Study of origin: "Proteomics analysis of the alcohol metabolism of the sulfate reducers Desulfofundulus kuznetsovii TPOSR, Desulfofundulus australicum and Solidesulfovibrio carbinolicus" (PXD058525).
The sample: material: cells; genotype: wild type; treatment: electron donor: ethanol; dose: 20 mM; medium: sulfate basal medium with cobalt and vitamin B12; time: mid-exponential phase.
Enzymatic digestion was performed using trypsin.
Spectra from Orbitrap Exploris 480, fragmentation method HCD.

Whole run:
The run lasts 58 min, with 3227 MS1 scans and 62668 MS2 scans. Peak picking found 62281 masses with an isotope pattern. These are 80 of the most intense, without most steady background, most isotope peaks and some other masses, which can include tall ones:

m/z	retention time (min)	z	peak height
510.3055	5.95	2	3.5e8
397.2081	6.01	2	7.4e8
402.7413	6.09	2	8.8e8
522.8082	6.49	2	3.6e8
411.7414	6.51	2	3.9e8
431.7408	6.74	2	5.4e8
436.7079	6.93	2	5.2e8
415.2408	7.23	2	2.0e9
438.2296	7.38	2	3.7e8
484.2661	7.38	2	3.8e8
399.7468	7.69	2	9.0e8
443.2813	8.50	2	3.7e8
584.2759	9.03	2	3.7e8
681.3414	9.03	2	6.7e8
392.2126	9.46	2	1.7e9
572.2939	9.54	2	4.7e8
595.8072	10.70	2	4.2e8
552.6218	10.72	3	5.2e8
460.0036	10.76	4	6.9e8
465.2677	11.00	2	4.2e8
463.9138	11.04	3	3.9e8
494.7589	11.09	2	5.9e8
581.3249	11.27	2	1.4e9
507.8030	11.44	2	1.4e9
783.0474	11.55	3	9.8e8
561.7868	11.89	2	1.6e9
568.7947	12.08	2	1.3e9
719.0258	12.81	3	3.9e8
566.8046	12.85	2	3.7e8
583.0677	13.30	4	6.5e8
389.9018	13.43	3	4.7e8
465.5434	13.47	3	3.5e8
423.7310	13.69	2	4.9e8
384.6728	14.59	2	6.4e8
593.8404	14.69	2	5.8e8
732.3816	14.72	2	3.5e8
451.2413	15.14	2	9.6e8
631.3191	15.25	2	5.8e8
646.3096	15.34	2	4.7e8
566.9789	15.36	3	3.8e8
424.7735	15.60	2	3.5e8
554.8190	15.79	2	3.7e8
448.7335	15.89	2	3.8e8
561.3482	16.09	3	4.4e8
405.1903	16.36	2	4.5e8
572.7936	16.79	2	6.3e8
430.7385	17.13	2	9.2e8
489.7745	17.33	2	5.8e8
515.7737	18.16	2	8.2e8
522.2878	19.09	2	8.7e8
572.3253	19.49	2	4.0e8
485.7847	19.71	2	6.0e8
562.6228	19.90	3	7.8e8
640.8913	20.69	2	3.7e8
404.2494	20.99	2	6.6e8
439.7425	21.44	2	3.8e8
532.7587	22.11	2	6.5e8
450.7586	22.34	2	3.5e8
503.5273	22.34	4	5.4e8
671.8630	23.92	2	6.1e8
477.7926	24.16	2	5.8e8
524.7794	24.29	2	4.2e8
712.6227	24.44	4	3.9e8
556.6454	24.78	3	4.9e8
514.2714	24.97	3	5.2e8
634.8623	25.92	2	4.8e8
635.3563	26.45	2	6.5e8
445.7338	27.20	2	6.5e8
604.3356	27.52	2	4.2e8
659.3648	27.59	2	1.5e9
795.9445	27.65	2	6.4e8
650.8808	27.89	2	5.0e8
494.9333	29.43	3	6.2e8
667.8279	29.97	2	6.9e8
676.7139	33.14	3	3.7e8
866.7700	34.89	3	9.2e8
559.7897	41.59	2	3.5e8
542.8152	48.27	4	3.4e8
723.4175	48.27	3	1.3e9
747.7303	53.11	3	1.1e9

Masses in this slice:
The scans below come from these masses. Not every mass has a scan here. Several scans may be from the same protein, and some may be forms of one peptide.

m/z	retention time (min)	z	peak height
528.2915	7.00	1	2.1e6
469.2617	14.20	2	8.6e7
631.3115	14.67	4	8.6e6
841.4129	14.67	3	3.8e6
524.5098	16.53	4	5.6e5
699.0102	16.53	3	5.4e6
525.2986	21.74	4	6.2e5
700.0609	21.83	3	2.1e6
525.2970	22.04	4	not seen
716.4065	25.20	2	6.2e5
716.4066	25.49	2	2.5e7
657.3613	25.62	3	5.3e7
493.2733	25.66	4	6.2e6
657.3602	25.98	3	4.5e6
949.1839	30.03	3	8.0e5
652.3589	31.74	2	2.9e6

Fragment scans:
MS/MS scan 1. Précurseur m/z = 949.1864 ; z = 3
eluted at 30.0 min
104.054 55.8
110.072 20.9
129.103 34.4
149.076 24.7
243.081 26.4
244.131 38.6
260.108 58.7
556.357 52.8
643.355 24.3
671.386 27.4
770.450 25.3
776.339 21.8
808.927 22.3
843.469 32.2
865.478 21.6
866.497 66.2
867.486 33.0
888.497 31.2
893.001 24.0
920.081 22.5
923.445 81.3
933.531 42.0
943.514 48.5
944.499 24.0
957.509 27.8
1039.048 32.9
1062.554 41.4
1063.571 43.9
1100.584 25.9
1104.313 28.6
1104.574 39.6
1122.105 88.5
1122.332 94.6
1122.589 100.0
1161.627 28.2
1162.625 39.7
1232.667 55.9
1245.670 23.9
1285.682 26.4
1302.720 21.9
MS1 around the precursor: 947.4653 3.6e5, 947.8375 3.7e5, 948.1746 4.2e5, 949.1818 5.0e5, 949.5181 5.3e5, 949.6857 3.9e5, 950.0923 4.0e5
Explained peaks:
y5: 556.357
y6: 671.386
y7: 770.450
y8: 933.531
y9: 1062.554
y10: 1161.627
y11: 1232.667
b3: 244.131
b8: 888.497
b10: 1100.584
b12: 1285.682
b12 2+: 643.355
prec-NH3 3+: 943.514
y10 13C: 1162.625
Call: SGVLDFLRPDGKTQVAVEYVDGKPVR
Confidence: 90%

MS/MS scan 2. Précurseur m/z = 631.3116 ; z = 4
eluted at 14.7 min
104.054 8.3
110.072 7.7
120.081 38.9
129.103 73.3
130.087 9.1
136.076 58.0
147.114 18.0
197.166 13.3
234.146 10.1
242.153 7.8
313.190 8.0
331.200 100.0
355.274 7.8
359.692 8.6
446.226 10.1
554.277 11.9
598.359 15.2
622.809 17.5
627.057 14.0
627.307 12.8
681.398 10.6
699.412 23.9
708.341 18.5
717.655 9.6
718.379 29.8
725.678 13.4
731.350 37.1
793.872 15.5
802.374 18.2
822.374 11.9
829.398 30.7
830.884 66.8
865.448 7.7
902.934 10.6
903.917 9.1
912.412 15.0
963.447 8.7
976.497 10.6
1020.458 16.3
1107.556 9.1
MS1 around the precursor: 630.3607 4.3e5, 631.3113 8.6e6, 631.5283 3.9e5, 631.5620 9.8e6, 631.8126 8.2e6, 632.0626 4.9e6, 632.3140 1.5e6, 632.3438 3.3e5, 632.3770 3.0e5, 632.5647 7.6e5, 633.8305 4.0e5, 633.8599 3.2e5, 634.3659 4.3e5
Explained peaks:
y1: 147.114
y2: 234.146
y3: 331.200
y4: 446.226
y7: 718.379
y7 2+: 359.692
y8: 865.448
y13 2+: 622.809
y17 2+: 802.374
y18 2+: 830.884
y19 2+: 912.412
y21 2+: 1020.458
b3: 355.274
b5: 598.359
b6: 699.412
b10: 1107.556
b10 2+: 554.277
b13 2+: 708.341
b16 2+: 793.872
b17 2+: 829.398
b18 2+: 902.934
b22 3+: 731.350
y1-H2O: 129.103
y1-NH3: 130.087
y3-H2O: 313.190
y18-NH3 2+: 822.374
y19-NH3 2+: 903.917
b6-H2O: 681.398
prec-NH3 4+: 627.057
internal-IQ: 242.153
immonium M: 104.054
immonium H: 110.072
immonium F: 120.081
immonium Y: 136.076
prec-NH3 4+ 13C: 627.307
Call: KIIQDTYGGMGNHGGGAFSGKDPSK
Confidence: 99%

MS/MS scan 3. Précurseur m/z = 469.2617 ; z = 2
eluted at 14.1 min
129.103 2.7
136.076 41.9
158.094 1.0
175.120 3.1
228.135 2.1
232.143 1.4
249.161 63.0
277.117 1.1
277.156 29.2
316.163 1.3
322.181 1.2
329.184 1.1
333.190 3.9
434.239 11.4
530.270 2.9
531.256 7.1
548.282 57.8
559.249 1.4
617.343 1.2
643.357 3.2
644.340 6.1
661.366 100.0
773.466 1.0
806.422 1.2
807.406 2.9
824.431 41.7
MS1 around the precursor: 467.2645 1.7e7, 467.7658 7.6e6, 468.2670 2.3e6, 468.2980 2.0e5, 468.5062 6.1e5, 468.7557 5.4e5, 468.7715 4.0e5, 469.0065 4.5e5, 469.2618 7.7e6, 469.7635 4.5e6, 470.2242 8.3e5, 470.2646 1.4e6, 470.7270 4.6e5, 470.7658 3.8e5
Explained peaks:
y1: 175.120
y2: 232.143
y3: 333.190
y4: 434.239
y5: 548.282
y6: 661.366
y7: 824.431
b2: 277.156
y1-NH3: 158.094
y3-NH3: 316.163
y5-H2O: 530.270
y5-NH3: 531.256
y6-H2O: 643.357
y6-NH3: 644.340
y6-H2O 2+: 322.181
y7-H2O: 806.422
y7-NH3: 807.406
a2: 249.161
internal-IN: 228.135
internal-INT: 329.184
immonium Y: 136.076
Call: IYINTTGR
Confidence: 99%

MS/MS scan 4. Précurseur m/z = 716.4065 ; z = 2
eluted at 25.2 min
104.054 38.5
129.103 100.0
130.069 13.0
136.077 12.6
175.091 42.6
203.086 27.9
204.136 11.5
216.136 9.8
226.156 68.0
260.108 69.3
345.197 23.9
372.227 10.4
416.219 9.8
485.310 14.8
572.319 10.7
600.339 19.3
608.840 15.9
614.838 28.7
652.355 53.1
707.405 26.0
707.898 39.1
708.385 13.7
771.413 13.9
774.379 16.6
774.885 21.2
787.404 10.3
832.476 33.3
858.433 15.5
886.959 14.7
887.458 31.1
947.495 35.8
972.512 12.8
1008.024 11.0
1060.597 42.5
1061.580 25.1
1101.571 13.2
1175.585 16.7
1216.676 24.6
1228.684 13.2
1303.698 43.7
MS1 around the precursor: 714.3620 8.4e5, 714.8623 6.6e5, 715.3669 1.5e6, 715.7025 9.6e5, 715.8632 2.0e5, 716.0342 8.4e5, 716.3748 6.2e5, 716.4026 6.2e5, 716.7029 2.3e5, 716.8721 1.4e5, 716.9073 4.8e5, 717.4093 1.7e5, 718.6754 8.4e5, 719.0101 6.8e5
Explained peaks:
y2: 204.136
y4: 416.219
y5: 572.319
y7: 832.476
y8: 947.495
y9: 1060.597
y11: 1216.676
y11 2+: 608.840
y12: 1303.698
y12 2+: 652.355
b2: 216.136
b4: 372.227
b5: 485.310
b6: 600.339
b11: 1228.684
b11 2+: 614.838
y1-H2O: 129.103
prec-H2O 2+: 707.405
prec-NH3 2+: 707.898
Call: KSGVLDFLRPDGK
Confidence: 99%

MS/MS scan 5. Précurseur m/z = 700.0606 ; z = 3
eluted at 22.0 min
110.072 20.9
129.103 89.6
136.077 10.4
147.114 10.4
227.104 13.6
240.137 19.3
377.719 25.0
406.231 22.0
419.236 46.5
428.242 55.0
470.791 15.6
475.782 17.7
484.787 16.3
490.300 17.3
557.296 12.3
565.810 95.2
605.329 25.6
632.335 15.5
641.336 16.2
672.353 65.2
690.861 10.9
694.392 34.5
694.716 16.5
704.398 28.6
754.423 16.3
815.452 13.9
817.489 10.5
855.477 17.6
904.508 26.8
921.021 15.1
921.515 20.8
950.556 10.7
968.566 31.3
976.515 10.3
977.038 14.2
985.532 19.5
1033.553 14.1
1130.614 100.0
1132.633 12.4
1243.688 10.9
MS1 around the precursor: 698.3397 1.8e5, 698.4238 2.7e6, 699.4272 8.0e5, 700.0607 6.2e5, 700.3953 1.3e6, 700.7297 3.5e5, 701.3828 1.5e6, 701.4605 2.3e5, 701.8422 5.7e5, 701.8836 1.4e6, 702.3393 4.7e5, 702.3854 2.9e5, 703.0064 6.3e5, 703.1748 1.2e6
Explained peaks:
y1: 147.114
y4: 490.300
y5: 605.329
y6: 704.398
y7: 817.489
y8: 904.508
y9: 1033.553
y10: 1130.614
y10 2+: 565.810
y11: 1243.688
y16 2+: 921.021
y17 2+: 985.532
b6: 754.423
b6 2+: 377.719
b7: 855.477
b7 2+: 428.242
b8: 968.566
b8 2+: 484.787
b11 2+: 641.336
b17 2+: 976.515
y1-H2O: 129.103
y10-NH3 2+: 557.296
y17-NH3 2+: 977.038
b2-H2O: 240.137
b7-H2O 2+: 419.236
b8-H2O: 950.556
b8-H2O 2+: 475.782
b11-H2O 2+: 632.335
prec-NH3 3+: 694.392
internal-PE: 227.104
immonium H: 110.072
y16 2+ 13C: 921.515
Call: KEVIFHTLPESLVDKNTK
Confidence: 99%

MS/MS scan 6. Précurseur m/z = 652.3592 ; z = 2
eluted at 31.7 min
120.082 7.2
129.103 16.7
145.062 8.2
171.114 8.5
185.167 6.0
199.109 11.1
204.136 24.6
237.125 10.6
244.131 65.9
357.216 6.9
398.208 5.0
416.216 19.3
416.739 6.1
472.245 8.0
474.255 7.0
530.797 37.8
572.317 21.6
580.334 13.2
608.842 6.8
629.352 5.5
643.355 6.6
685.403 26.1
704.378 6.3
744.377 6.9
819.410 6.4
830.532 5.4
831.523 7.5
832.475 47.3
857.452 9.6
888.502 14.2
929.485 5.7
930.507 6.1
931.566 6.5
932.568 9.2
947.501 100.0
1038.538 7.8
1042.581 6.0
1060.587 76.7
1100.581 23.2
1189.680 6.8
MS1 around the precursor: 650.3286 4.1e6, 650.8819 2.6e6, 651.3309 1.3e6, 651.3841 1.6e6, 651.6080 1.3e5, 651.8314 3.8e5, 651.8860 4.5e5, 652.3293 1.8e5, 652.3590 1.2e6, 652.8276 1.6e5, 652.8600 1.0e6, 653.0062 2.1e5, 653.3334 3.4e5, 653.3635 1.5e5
Compared with scan 4, the neutral mass is about 128.09 Da lighter. Shared peaks include that scan's y2, y4, y5, y7, y8, y9 and y11 2+. Shifted by that mass: that scan's b4 to 244.131 (b3 here), b5 to 357.216 (b4 here), b6 to 472.245 (b5 here), b11 to 1100.581 (b10 here).
Explained peaks:
y2: 204.136
y4: 416.216
y5: 572.317
y6: 685.403
y7: 832.475
y7 2+: 416.739
y8: 947.501
y8 2+: 474.255
y9: 1060.587
y9 2+: 530.797
y10 2+: 580.334
y11 2+: 608.842
b2: 145.062
b3: 244.131
b4: 357.216
b5: 472.245
b8: 888.502
b10: 1100.581
y1-H2O: 129.103
y4-H2O: 398.208
y8-H2O: 929.485
y9-H2O: 1042.581
prec-H2O 2+: 643.355
immonium F: 120.082
Call: SGVLDFLRPDGK
Confidence: 99%

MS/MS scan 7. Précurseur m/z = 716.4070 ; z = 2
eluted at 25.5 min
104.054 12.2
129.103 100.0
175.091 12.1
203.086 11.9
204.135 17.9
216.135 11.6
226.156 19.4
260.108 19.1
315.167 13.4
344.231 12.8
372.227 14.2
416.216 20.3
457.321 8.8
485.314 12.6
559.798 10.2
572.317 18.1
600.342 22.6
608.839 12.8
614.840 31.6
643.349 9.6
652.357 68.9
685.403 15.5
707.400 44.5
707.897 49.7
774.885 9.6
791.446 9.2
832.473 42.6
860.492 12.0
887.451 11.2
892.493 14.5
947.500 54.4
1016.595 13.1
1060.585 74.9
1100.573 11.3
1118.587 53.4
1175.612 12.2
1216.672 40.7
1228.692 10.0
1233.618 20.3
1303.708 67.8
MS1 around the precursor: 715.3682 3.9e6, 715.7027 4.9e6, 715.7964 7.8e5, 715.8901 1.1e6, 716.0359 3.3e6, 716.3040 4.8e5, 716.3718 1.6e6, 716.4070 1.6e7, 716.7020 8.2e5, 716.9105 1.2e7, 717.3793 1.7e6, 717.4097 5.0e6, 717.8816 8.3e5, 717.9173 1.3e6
The same precursor as scan 4 and at about the same time. The peaks in common include that scan's y5, y7, y8, y9, y11, y11 2+, y12 and y12 2+.
Explained peaks:
y2: 204.135
y4: 416.216
y5: 572.317
y6: 685.403
y7: 832.473
y8: 947.500
y9: 1060.585
y11: 1216.672
y11 2+: 608.839
y12: 1303.708
y12 2+: 652.357
b2: 216.135
b4: 372.227
b5: 485.314
b6: 600.342
b8: 860.492
b9: 1016.595
b11 2+: 614.840
b12 2+: 643.349
y1-H2O: 129.103
a4: 344.231
prec-H2O 2+: 707.400
prec-NH3 2+: 707.897
Call: KSGVLDFLRPDGK
Confidence: 99%

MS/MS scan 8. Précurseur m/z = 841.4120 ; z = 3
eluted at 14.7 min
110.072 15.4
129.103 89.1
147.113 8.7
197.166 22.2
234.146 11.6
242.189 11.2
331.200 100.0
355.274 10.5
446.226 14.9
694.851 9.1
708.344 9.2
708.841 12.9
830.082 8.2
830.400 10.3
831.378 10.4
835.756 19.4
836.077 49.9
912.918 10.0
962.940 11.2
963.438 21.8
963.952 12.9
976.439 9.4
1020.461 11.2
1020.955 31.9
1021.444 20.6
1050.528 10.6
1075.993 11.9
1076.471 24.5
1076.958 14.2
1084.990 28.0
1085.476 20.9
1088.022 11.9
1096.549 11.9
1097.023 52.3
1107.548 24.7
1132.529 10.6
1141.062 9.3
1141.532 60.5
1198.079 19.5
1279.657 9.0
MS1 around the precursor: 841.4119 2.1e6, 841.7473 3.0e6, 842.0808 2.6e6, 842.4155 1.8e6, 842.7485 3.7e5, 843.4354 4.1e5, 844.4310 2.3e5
Same neutral mass as scan 2, in a different charge state and at about the same time. Shared peaks include scan 2's b3, b10, b13 2+, y1, y2, y3, y4 and y21 2+.
Explained peaks:
y1: 147.113
y2: 234.146
y3: 331.200
y4: 446.226
y11: 1050.528
y20 2+: 962.940
y21 2+: 1020.461
b2: 242.189
b3: 355.274
b10: 1107.548
b13 2+: 708.344
y1-H2O: 129.103
y23-NH3 2+: 1132.529
b22-NH3 2+: 1088.022
immonium H: 110.072
b13 2+ 13C: 708.841
y20 2+ 13C: 963.438
Call: KIIQDTYGGMGNHGGGAFSGKDPSK
Confidence: 90%

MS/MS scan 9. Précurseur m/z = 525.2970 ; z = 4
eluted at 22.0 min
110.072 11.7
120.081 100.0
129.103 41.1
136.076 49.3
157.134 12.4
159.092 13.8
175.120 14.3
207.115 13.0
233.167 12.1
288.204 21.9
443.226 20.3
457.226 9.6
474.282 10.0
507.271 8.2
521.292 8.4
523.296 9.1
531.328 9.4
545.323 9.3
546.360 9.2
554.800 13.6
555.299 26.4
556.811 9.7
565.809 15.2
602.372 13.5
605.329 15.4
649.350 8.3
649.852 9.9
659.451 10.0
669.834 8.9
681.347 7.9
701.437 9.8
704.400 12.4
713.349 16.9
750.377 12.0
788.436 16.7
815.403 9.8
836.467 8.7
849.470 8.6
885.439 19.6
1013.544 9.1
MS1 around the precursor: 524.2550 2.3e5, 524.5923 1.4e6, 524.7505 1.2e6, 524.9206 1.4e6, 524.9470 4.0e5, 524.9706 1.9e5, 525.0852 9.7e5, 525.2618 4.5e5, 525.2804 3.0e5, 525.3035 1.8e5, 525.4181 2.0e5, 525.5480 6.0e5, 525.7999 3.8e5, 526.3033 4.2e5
Same neutral mass as scan 5, in a different charge state and at about the same time. Recurring here: scan 5's y5, y6 and y10 2+.
Explained peaks:
y5: 605.329
y6: 704.400
y10 2+: 565.809
y1-H2O: 129.103
y10-H2O 2+: 556.811
immonium H: 110.072
immonium F: 120.081
Call: KEVIFHTLPESLVDKNTK
Confidence: 60%

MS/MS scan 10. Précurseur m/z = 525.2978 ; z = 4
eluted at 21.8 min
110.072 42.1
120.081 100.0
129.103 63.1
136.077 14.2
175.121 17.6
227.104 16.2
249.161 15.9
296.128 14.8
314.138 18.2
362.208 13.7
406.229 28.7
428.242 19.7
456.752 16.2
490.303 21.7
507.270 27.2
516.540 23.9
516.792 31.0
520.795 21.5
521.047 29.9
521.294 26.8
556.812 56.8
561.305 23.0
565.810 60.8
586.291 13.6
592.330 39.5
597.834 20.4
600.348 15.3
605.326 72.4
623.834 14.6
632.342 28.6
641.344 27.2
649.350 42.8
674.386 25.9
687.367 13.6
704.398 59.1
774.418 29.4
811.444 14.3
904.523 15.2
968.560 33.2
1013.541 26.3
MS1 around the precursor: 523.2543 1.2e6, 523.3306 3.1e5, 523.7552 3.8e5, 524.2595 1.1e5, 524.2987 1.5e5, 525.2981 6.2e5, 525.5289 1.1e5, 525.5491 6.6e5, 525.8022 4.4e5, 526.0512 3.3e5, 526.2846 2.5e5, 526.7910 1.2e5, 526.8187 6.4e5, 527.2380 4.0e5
Same neutral mass as scan 5, at another charge and at about the same time. Shared peaks include scan 5's b7 2+, b8, b11 2+, y4, y5, y6, y8 and y10 2+.
Explained peaks:
y3: 362.208
y4: 490.303
y5: 605.326
y6: 704.398
y8: 904.523
y10 2+: 565.810
b7 2+: 428.242
b8: 968.560
b10 2+: 597.834
b11 2+: 641.344
y1-H2O: 129.103
y6-NH3: 687.367
y10-H2O 2+: 556.812
b5-NH3: 600.348
b11-H2O 2+: 632.342
prec-H2O 4+: 520.795
prec-NH3 4+: 521.047
internal-PE: 227.104
internal-PES-H2O: 296.128
internal-PES: 314.138
immonium H: 110.072
immonium F: 120.081
prec-NH3 4+ 13C: 521.294
Call: KEVIFHTLPESLVDKNTK
Confidence: 90%
Apparently also in the isolation window: AGFNAVTTHITAVDR, 3+, precursor 524.95. Ions: y1 175.121, y5 561.305, y6 674.386, y7 811.444, y9 1013.541

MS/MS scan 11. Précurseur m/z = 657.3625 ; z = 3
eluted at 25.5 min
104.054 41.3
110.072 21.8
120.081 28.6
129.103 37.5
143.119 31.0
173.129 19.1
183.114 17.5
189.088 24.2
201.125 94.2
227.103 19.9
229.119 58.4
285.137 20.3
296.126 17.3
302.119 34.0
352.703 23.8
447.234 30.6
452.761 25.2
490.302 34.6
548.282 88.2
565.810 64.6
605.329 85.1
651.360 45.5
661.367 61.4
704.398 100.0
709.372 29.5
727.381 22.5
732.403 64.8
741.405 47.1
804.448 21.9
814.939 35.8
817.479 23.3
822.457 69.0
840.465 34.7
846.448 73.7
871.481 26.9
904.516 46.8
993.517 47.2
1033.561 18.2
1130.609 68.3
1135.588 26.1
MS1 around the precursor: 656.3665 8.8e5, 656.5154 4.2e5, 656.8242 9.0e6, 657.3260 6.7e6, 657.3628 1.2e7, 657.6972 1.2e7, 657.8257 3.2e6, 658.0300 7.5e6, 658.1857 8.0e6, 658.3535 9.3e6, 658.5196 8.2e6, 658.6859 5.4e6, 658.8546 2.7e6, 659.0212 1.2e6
Against scan 5, this peptide measures about 128.09 Da lighter. Recurring here: scan 5's y4, y5, y6, y7, y8, y9, y10 and y10 2+. Moved by the same mass: scan 5's b7 to 727.381 (b6 here), b8 to 840.465 (b7 here).
Explained peaks:
y4: 490.302
y5: 605.329
y6: 704.398
y6 2+: 352.703
y7: 817.479
y8: 904.516
y8 2+: 452.761
y9: 1033.561
y10: 1130.609
y10 2+: 565.810
y13 2+: 741.405
y14 2+: 814.939
y15 2+: 871.481
b2: 229.119
b6: 727.381
b7: 840.465
y1-H2O: 129.103
y13-H2O 2+: 732.403
b6-H2O: 709.372
b7-H2O: 822.457
b10-H2O: 1135.588
a2: 201.125
prec-H2O 3+: 651.360
internal-PE: 227.103
internal-FH: 285.137
immonium H: 110.072
immonium F: 120.081
Call: EVIFHTLPESLVDKNTK
Confidence: 99%
Apparently also in the isolation window: STMFNAITGGSAR, 2+, precursor 656.82. Ions: b2 189.088, y5 447.234, y6 548.282, y7 661.367, y9 846.448, y10 993.517

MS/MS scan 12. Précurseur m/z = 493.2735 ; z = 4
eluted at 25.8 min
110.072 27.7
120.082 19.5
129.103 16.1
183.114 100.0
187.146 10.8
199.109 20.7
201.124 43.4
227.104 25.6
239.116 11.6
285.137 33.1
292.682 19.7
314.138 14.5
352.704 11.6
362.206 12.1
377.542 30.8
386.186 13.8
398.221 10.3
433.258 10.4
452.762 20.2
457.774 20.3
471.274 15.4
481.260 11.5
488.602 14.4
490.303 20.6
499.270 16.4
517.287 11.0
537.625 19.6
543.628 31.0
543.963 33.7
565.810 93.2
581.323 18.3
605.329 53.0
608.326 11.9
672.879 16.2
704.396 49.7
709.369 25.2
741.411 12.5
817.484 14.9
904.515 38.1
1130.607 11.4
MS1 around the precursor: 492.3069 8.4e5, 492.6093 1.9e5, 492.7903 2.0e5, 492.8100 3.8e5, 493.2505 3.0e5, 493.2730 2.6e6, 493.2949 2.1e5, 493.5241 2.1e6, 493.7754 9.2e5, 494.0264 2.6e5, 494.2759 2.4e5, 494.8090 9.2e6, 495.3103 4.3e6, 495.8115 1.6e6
Same neutral mass as scan 11, at another charge and at about the same time. The peaks in common include that scan's y6, y6 2+, y7, y8, y8 2+, y10, y10 2+ and y13 2+.
Explained peaks:
y3: 362.206
y4: 490.303
y5: 605.329
y6: 704.396
y6 2+: 352.704
y7: 817.484
y8: 904.515
y8 2+: 452.762
y9 2+: 517.287
y10: 1130.607
y10 2+: 565.810
y10 3+: 377.542
y12 2+: 672.879
y13 2+: 741.411
y14 3+: 543.628
y15 3+: 581.323
y1-H2O: 129.103
b5-H2O: 608.326
b6-H2O: 709.369
a2: 201.124
internal-PE-CO: 199.109
internal-PE: 227.104
internal-HT: 239.116
internal-FH: 285.137
internal-PES: 314.138
internal-FHT: 386.186
internal-IFH: 398.221
internal-IFHT: 499.270
immonium H: 110.072
immonium F: 120.082
y14 3+ 13C: 543.963
Call: EVIFHTLPESLVDKNTK
Confidence: 99%

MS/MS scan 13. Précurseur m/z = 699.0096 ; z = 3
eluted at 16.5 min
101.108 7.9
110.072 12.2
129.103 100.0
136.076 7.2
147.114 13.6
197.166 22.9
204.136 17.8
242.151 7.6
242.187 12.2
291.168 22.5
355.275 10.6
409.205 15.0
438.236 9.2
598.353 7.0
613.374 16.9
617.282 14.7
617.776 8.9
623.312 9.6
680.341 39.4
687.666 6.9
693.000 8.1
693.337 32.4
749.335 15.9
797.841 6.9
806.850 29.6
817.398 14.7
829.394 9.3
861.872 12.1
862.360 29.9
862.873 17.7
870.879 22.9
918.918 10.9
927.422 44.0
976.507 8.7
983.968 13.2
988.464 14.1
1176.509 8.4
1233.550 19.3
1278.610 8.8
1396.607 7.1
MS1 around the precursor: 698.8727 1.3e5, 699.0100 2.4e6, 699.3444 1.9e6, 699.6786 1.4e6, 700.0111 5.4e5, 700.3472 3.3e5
Against scan 8, this peptide measures about 427.21 Da lighter. Recurring here: that scan's b2, b3 and y1. Moved by the same mass, divided by the ion's charge: scan 8's y11 to 623.312 (y7 here), y20 2+ to 749.335 (y16 2+ here), y21 2+ to 806.850 (y17 2+ here).
Explained peaks:
y1: 147.114
y2: 204.136
y3: 291.168
y4: 438.236
y7: 623.312
y8: 680.341
y9: 817.398
y9 2+: 409.205
y11: 988.464
y14: 1233.550
y14 2+: 617.282
y15: 1396.607
y16 2+: 749.335
y17 2+: 806.850
y18 2+: 870.879
y19 2+: 927.422
y20 2+: 983.968
b2: 242.187
b3: 355.275
b5: 598.353
b9: 976.507
b12: 1278.610
b17 2+: 829.394
y1-H2O: 129.103
y17-H2O 2+: 797.841
y18-H2O 2+: 861.872
y18-NH3 2+: 862.360
y19-NH3 2+: 918.918
a1: 101.108
prec-H2O 3+: 693.000
prec-NH3 3+: 693.337
internal-IQ: 242.151
immonium H: 110.072
immonium Y: 136.076
Call: KIIQDTYGGMGNHGGGAFSGK
Confidence: 99%

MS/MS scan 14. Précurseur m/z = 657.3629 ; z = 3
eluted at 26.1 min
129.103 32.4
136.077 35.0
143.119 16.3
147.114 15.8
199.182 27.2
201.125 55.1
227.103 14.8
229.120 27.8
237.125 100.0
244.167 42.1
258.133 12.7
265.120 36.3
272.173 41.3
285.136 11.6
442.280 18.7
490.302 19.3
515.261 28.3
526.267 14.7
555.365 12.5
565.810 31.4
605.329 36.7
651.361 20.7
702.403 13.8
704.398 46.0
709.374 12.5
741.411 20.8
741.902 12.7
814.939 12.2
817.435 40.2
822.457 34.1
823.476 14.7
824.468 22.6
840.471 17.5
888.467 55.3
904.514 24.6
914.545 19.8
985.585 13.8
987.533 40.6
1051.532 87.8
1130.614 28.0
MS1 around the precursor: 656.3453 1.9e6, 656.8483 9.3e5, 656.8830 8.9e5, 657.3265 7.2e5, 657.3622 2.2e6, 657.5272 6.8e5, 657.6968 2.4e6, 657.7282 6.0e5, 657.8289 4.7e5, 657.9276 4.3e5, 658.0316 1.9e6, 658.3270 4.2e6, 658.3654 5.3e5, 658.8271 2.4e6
The same precursor as scan 11. Shared peaks include scan 11's y4, y5, y6, y8, y10, y10 2+, y13 2+ and y14 2+.
Explained peaks:
y1: 147.114
y4: 490.302
y5: 605.329
y6: 704.398
y8: 904.514
y10: 1130.614
y10 2+: 565.810
y13 2+: 741.411
y14 2+: 814.939
b2: 229.120
b7: 840.471
y1-H2O: 129.103
b6-H2O: 709.374
b7-H2O: 822.457
a2: 201.125
prec-H2O 3+: 651.361
Call: EVIFHTLPESLVDKNTK
Confidence: 99%
Apparently also in the isolation window: TYYADM(+15.99)LGIPR, 2+, precursor 658.33. Ions: b2 265.120, y2 272.173, y4 442.280, y5 555.365, y6 702.403, y7 817.435, y8 888.467, y9 1051.532

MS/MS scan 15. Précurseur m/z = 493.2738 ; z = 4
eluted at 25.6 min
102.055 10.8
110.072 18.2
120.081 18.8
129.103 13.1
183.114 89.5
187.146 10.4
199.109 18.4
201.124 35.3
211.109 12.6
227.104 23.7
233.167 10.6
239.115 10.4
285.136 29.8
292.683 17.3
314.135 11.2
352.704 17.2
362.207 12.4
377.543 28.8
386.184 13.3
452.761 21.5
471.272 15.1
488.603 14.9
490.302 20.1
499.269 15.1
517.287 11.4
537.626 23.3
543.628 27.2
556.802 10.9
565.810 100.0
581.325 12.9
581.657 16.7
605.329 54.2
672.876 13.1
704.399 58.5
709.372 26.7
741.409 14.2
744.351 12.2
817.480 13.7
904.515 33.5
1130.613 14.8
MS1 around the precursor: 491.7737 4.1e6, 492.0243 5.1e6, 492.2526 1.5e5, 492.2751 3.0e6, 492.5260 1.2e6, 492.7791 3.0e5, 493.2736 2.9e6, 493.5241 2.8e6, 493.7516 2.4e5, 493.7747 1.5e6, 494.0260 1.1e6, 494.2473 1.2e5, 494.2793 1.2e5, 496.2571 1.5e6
The same neutral mass as scan 11, at another charge and at about the same time. Shared peaks include that scan's y6, y6 2+, y7, y8, y8 2+, y10, y10 2+ and y13 2+.
Explained peaks:
y3: 362.207
y4: 490.302
y5: 605.329
y6: 704.399
y6 2+: 352.704
y7: 817.480
y8: 904.515
y8 2+: 452.761
y9 2+: 517.287
y10: 1130.613
y10 2+: 565.810
y10 3+: 377.543
y12 2+: 672.876
y13 2+: 741.409
y14 3+: 543.628
y15 3+: 581.325
y1-H2O: 129.103
y10-H2O 2+: 556.802
b2-H2O: 211.109
b6-H2O: 709.372
a1: 102.055
a2: 201.124
internal-PE-CO: 199.109
internal-PE: 227.104
internal-HT: 239.115
internal-FH: 285.136
internal-PES: 314.135
internal-FHT: 386.184
internal-IFHT: 499.269
immonium H: 110.072
immonium F: 120.081
y15 3+ 13C: 581.657
Call: EVIFHTLPESLVDKNTK
Confidence: 99%

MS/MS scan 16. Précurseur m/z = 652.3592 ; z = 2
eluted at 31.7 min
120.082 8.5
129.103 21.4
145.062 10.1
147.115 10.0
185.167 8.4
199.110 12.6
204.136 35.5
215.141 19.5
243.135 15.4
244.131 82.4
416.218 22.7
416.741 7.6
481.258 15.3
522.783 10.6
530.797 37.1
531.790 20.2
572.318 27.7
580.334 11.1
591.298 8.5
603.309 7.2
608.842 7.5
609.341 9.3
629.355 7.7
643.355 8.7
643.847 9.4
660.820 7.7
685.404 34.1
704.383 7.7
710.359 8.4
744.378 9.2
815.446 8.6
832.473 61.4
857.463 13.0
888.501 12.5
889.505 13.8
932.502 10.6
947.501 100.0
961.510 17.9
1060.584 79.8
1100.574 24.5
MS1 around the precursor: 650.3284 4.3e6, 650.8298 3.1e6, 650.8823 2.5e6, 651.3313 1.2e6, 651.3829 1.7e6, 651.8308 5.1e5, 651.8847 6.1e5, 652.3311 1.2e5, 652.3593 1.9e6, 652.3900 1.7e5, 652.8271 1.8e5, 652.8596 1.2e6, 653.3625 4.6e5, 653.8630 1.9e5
Same precursor as scan 6 and at about the same time. Recurring here: scan 6's y6, y7, y7 2+, y8, y9, y9 2+, y10 2+ and y11 2+.
Explained peaks:
y1: 147.115
y2: 204.136
y4: 416.218
y5: 572.318
y6: 685.404
y7: 832.473
y7 2+: 416.741
y8: 947.501
y9: 1060.584
y9 2+: 530.797
y10 2+: 580.334
y11 2+: 608.842
b2: 145.062
b3: 244.131
b8: 888.501
b10: 1100.574
y1-H2O: 129.103
y7-NH3: 815.446
prec-H2O 2+: 643.355
prec-NH3 2+: 643.847
immonium F: 120.082
y11 2+ 13C: 609.341
b8 13C: 889.505
Call: SGVLDFLRPDGK
Confidence: 99%

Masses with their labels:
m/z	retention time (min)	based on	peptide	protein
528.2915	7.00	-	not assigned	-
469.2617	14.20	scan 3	IYINTTGR	metK
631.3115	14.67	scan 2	KIIQDTYGGMGNHGGGAFSGKDPSK	metK
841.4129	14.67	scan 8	KIIQDTYGGMGNHGGGAFSGKDPSK	metK
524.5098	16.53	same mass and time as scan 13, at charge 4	KIIQDTYGGMGNHGGGAFSGK	metK
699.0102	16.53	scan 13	KIIQDTYGGMGNHGGGAFSGK	metK
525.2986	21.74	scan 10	KEVIFHTLPESLVDKNTK	metK
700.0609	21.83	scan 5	KEVIFHTLPESLVDKNTK	metK
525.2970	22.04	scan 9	KEVIFHTLPESLVDKNTK (uncertain)	metK, if the peptide is right
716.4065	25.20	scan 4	KSGVLDFLRPDGK	metK
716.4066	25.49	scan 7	KSGVLDFLRPDGK	metK
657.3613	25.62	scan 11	EVIFHTLPESLVDKNTK	metK
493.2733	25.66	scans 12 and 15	EVIFHTLPESLVDKNTK	metK
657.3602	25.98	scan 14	EVIFHTLPESLVDKNTK	metK
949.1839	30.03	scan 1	SGVLDFLRPDGKTQVAVEYVDGKPVR	metK
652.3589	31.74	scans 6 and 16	SGVLDFLRPDGK	metK

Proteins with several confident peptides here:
- Scans 1, 2, 3, 4, 5, 6, 7, 8, 10, 11, 12, 13, 14, 15 and 16: 8 peptides of S-adenosylmethionine synthase (metK, A0A4P6HGM5, Solidesulfovibrio carbinolicus). These scans cover residues 158-184, 209-234 and 250-274 of its 389 residues. Scan 9 may belong here too.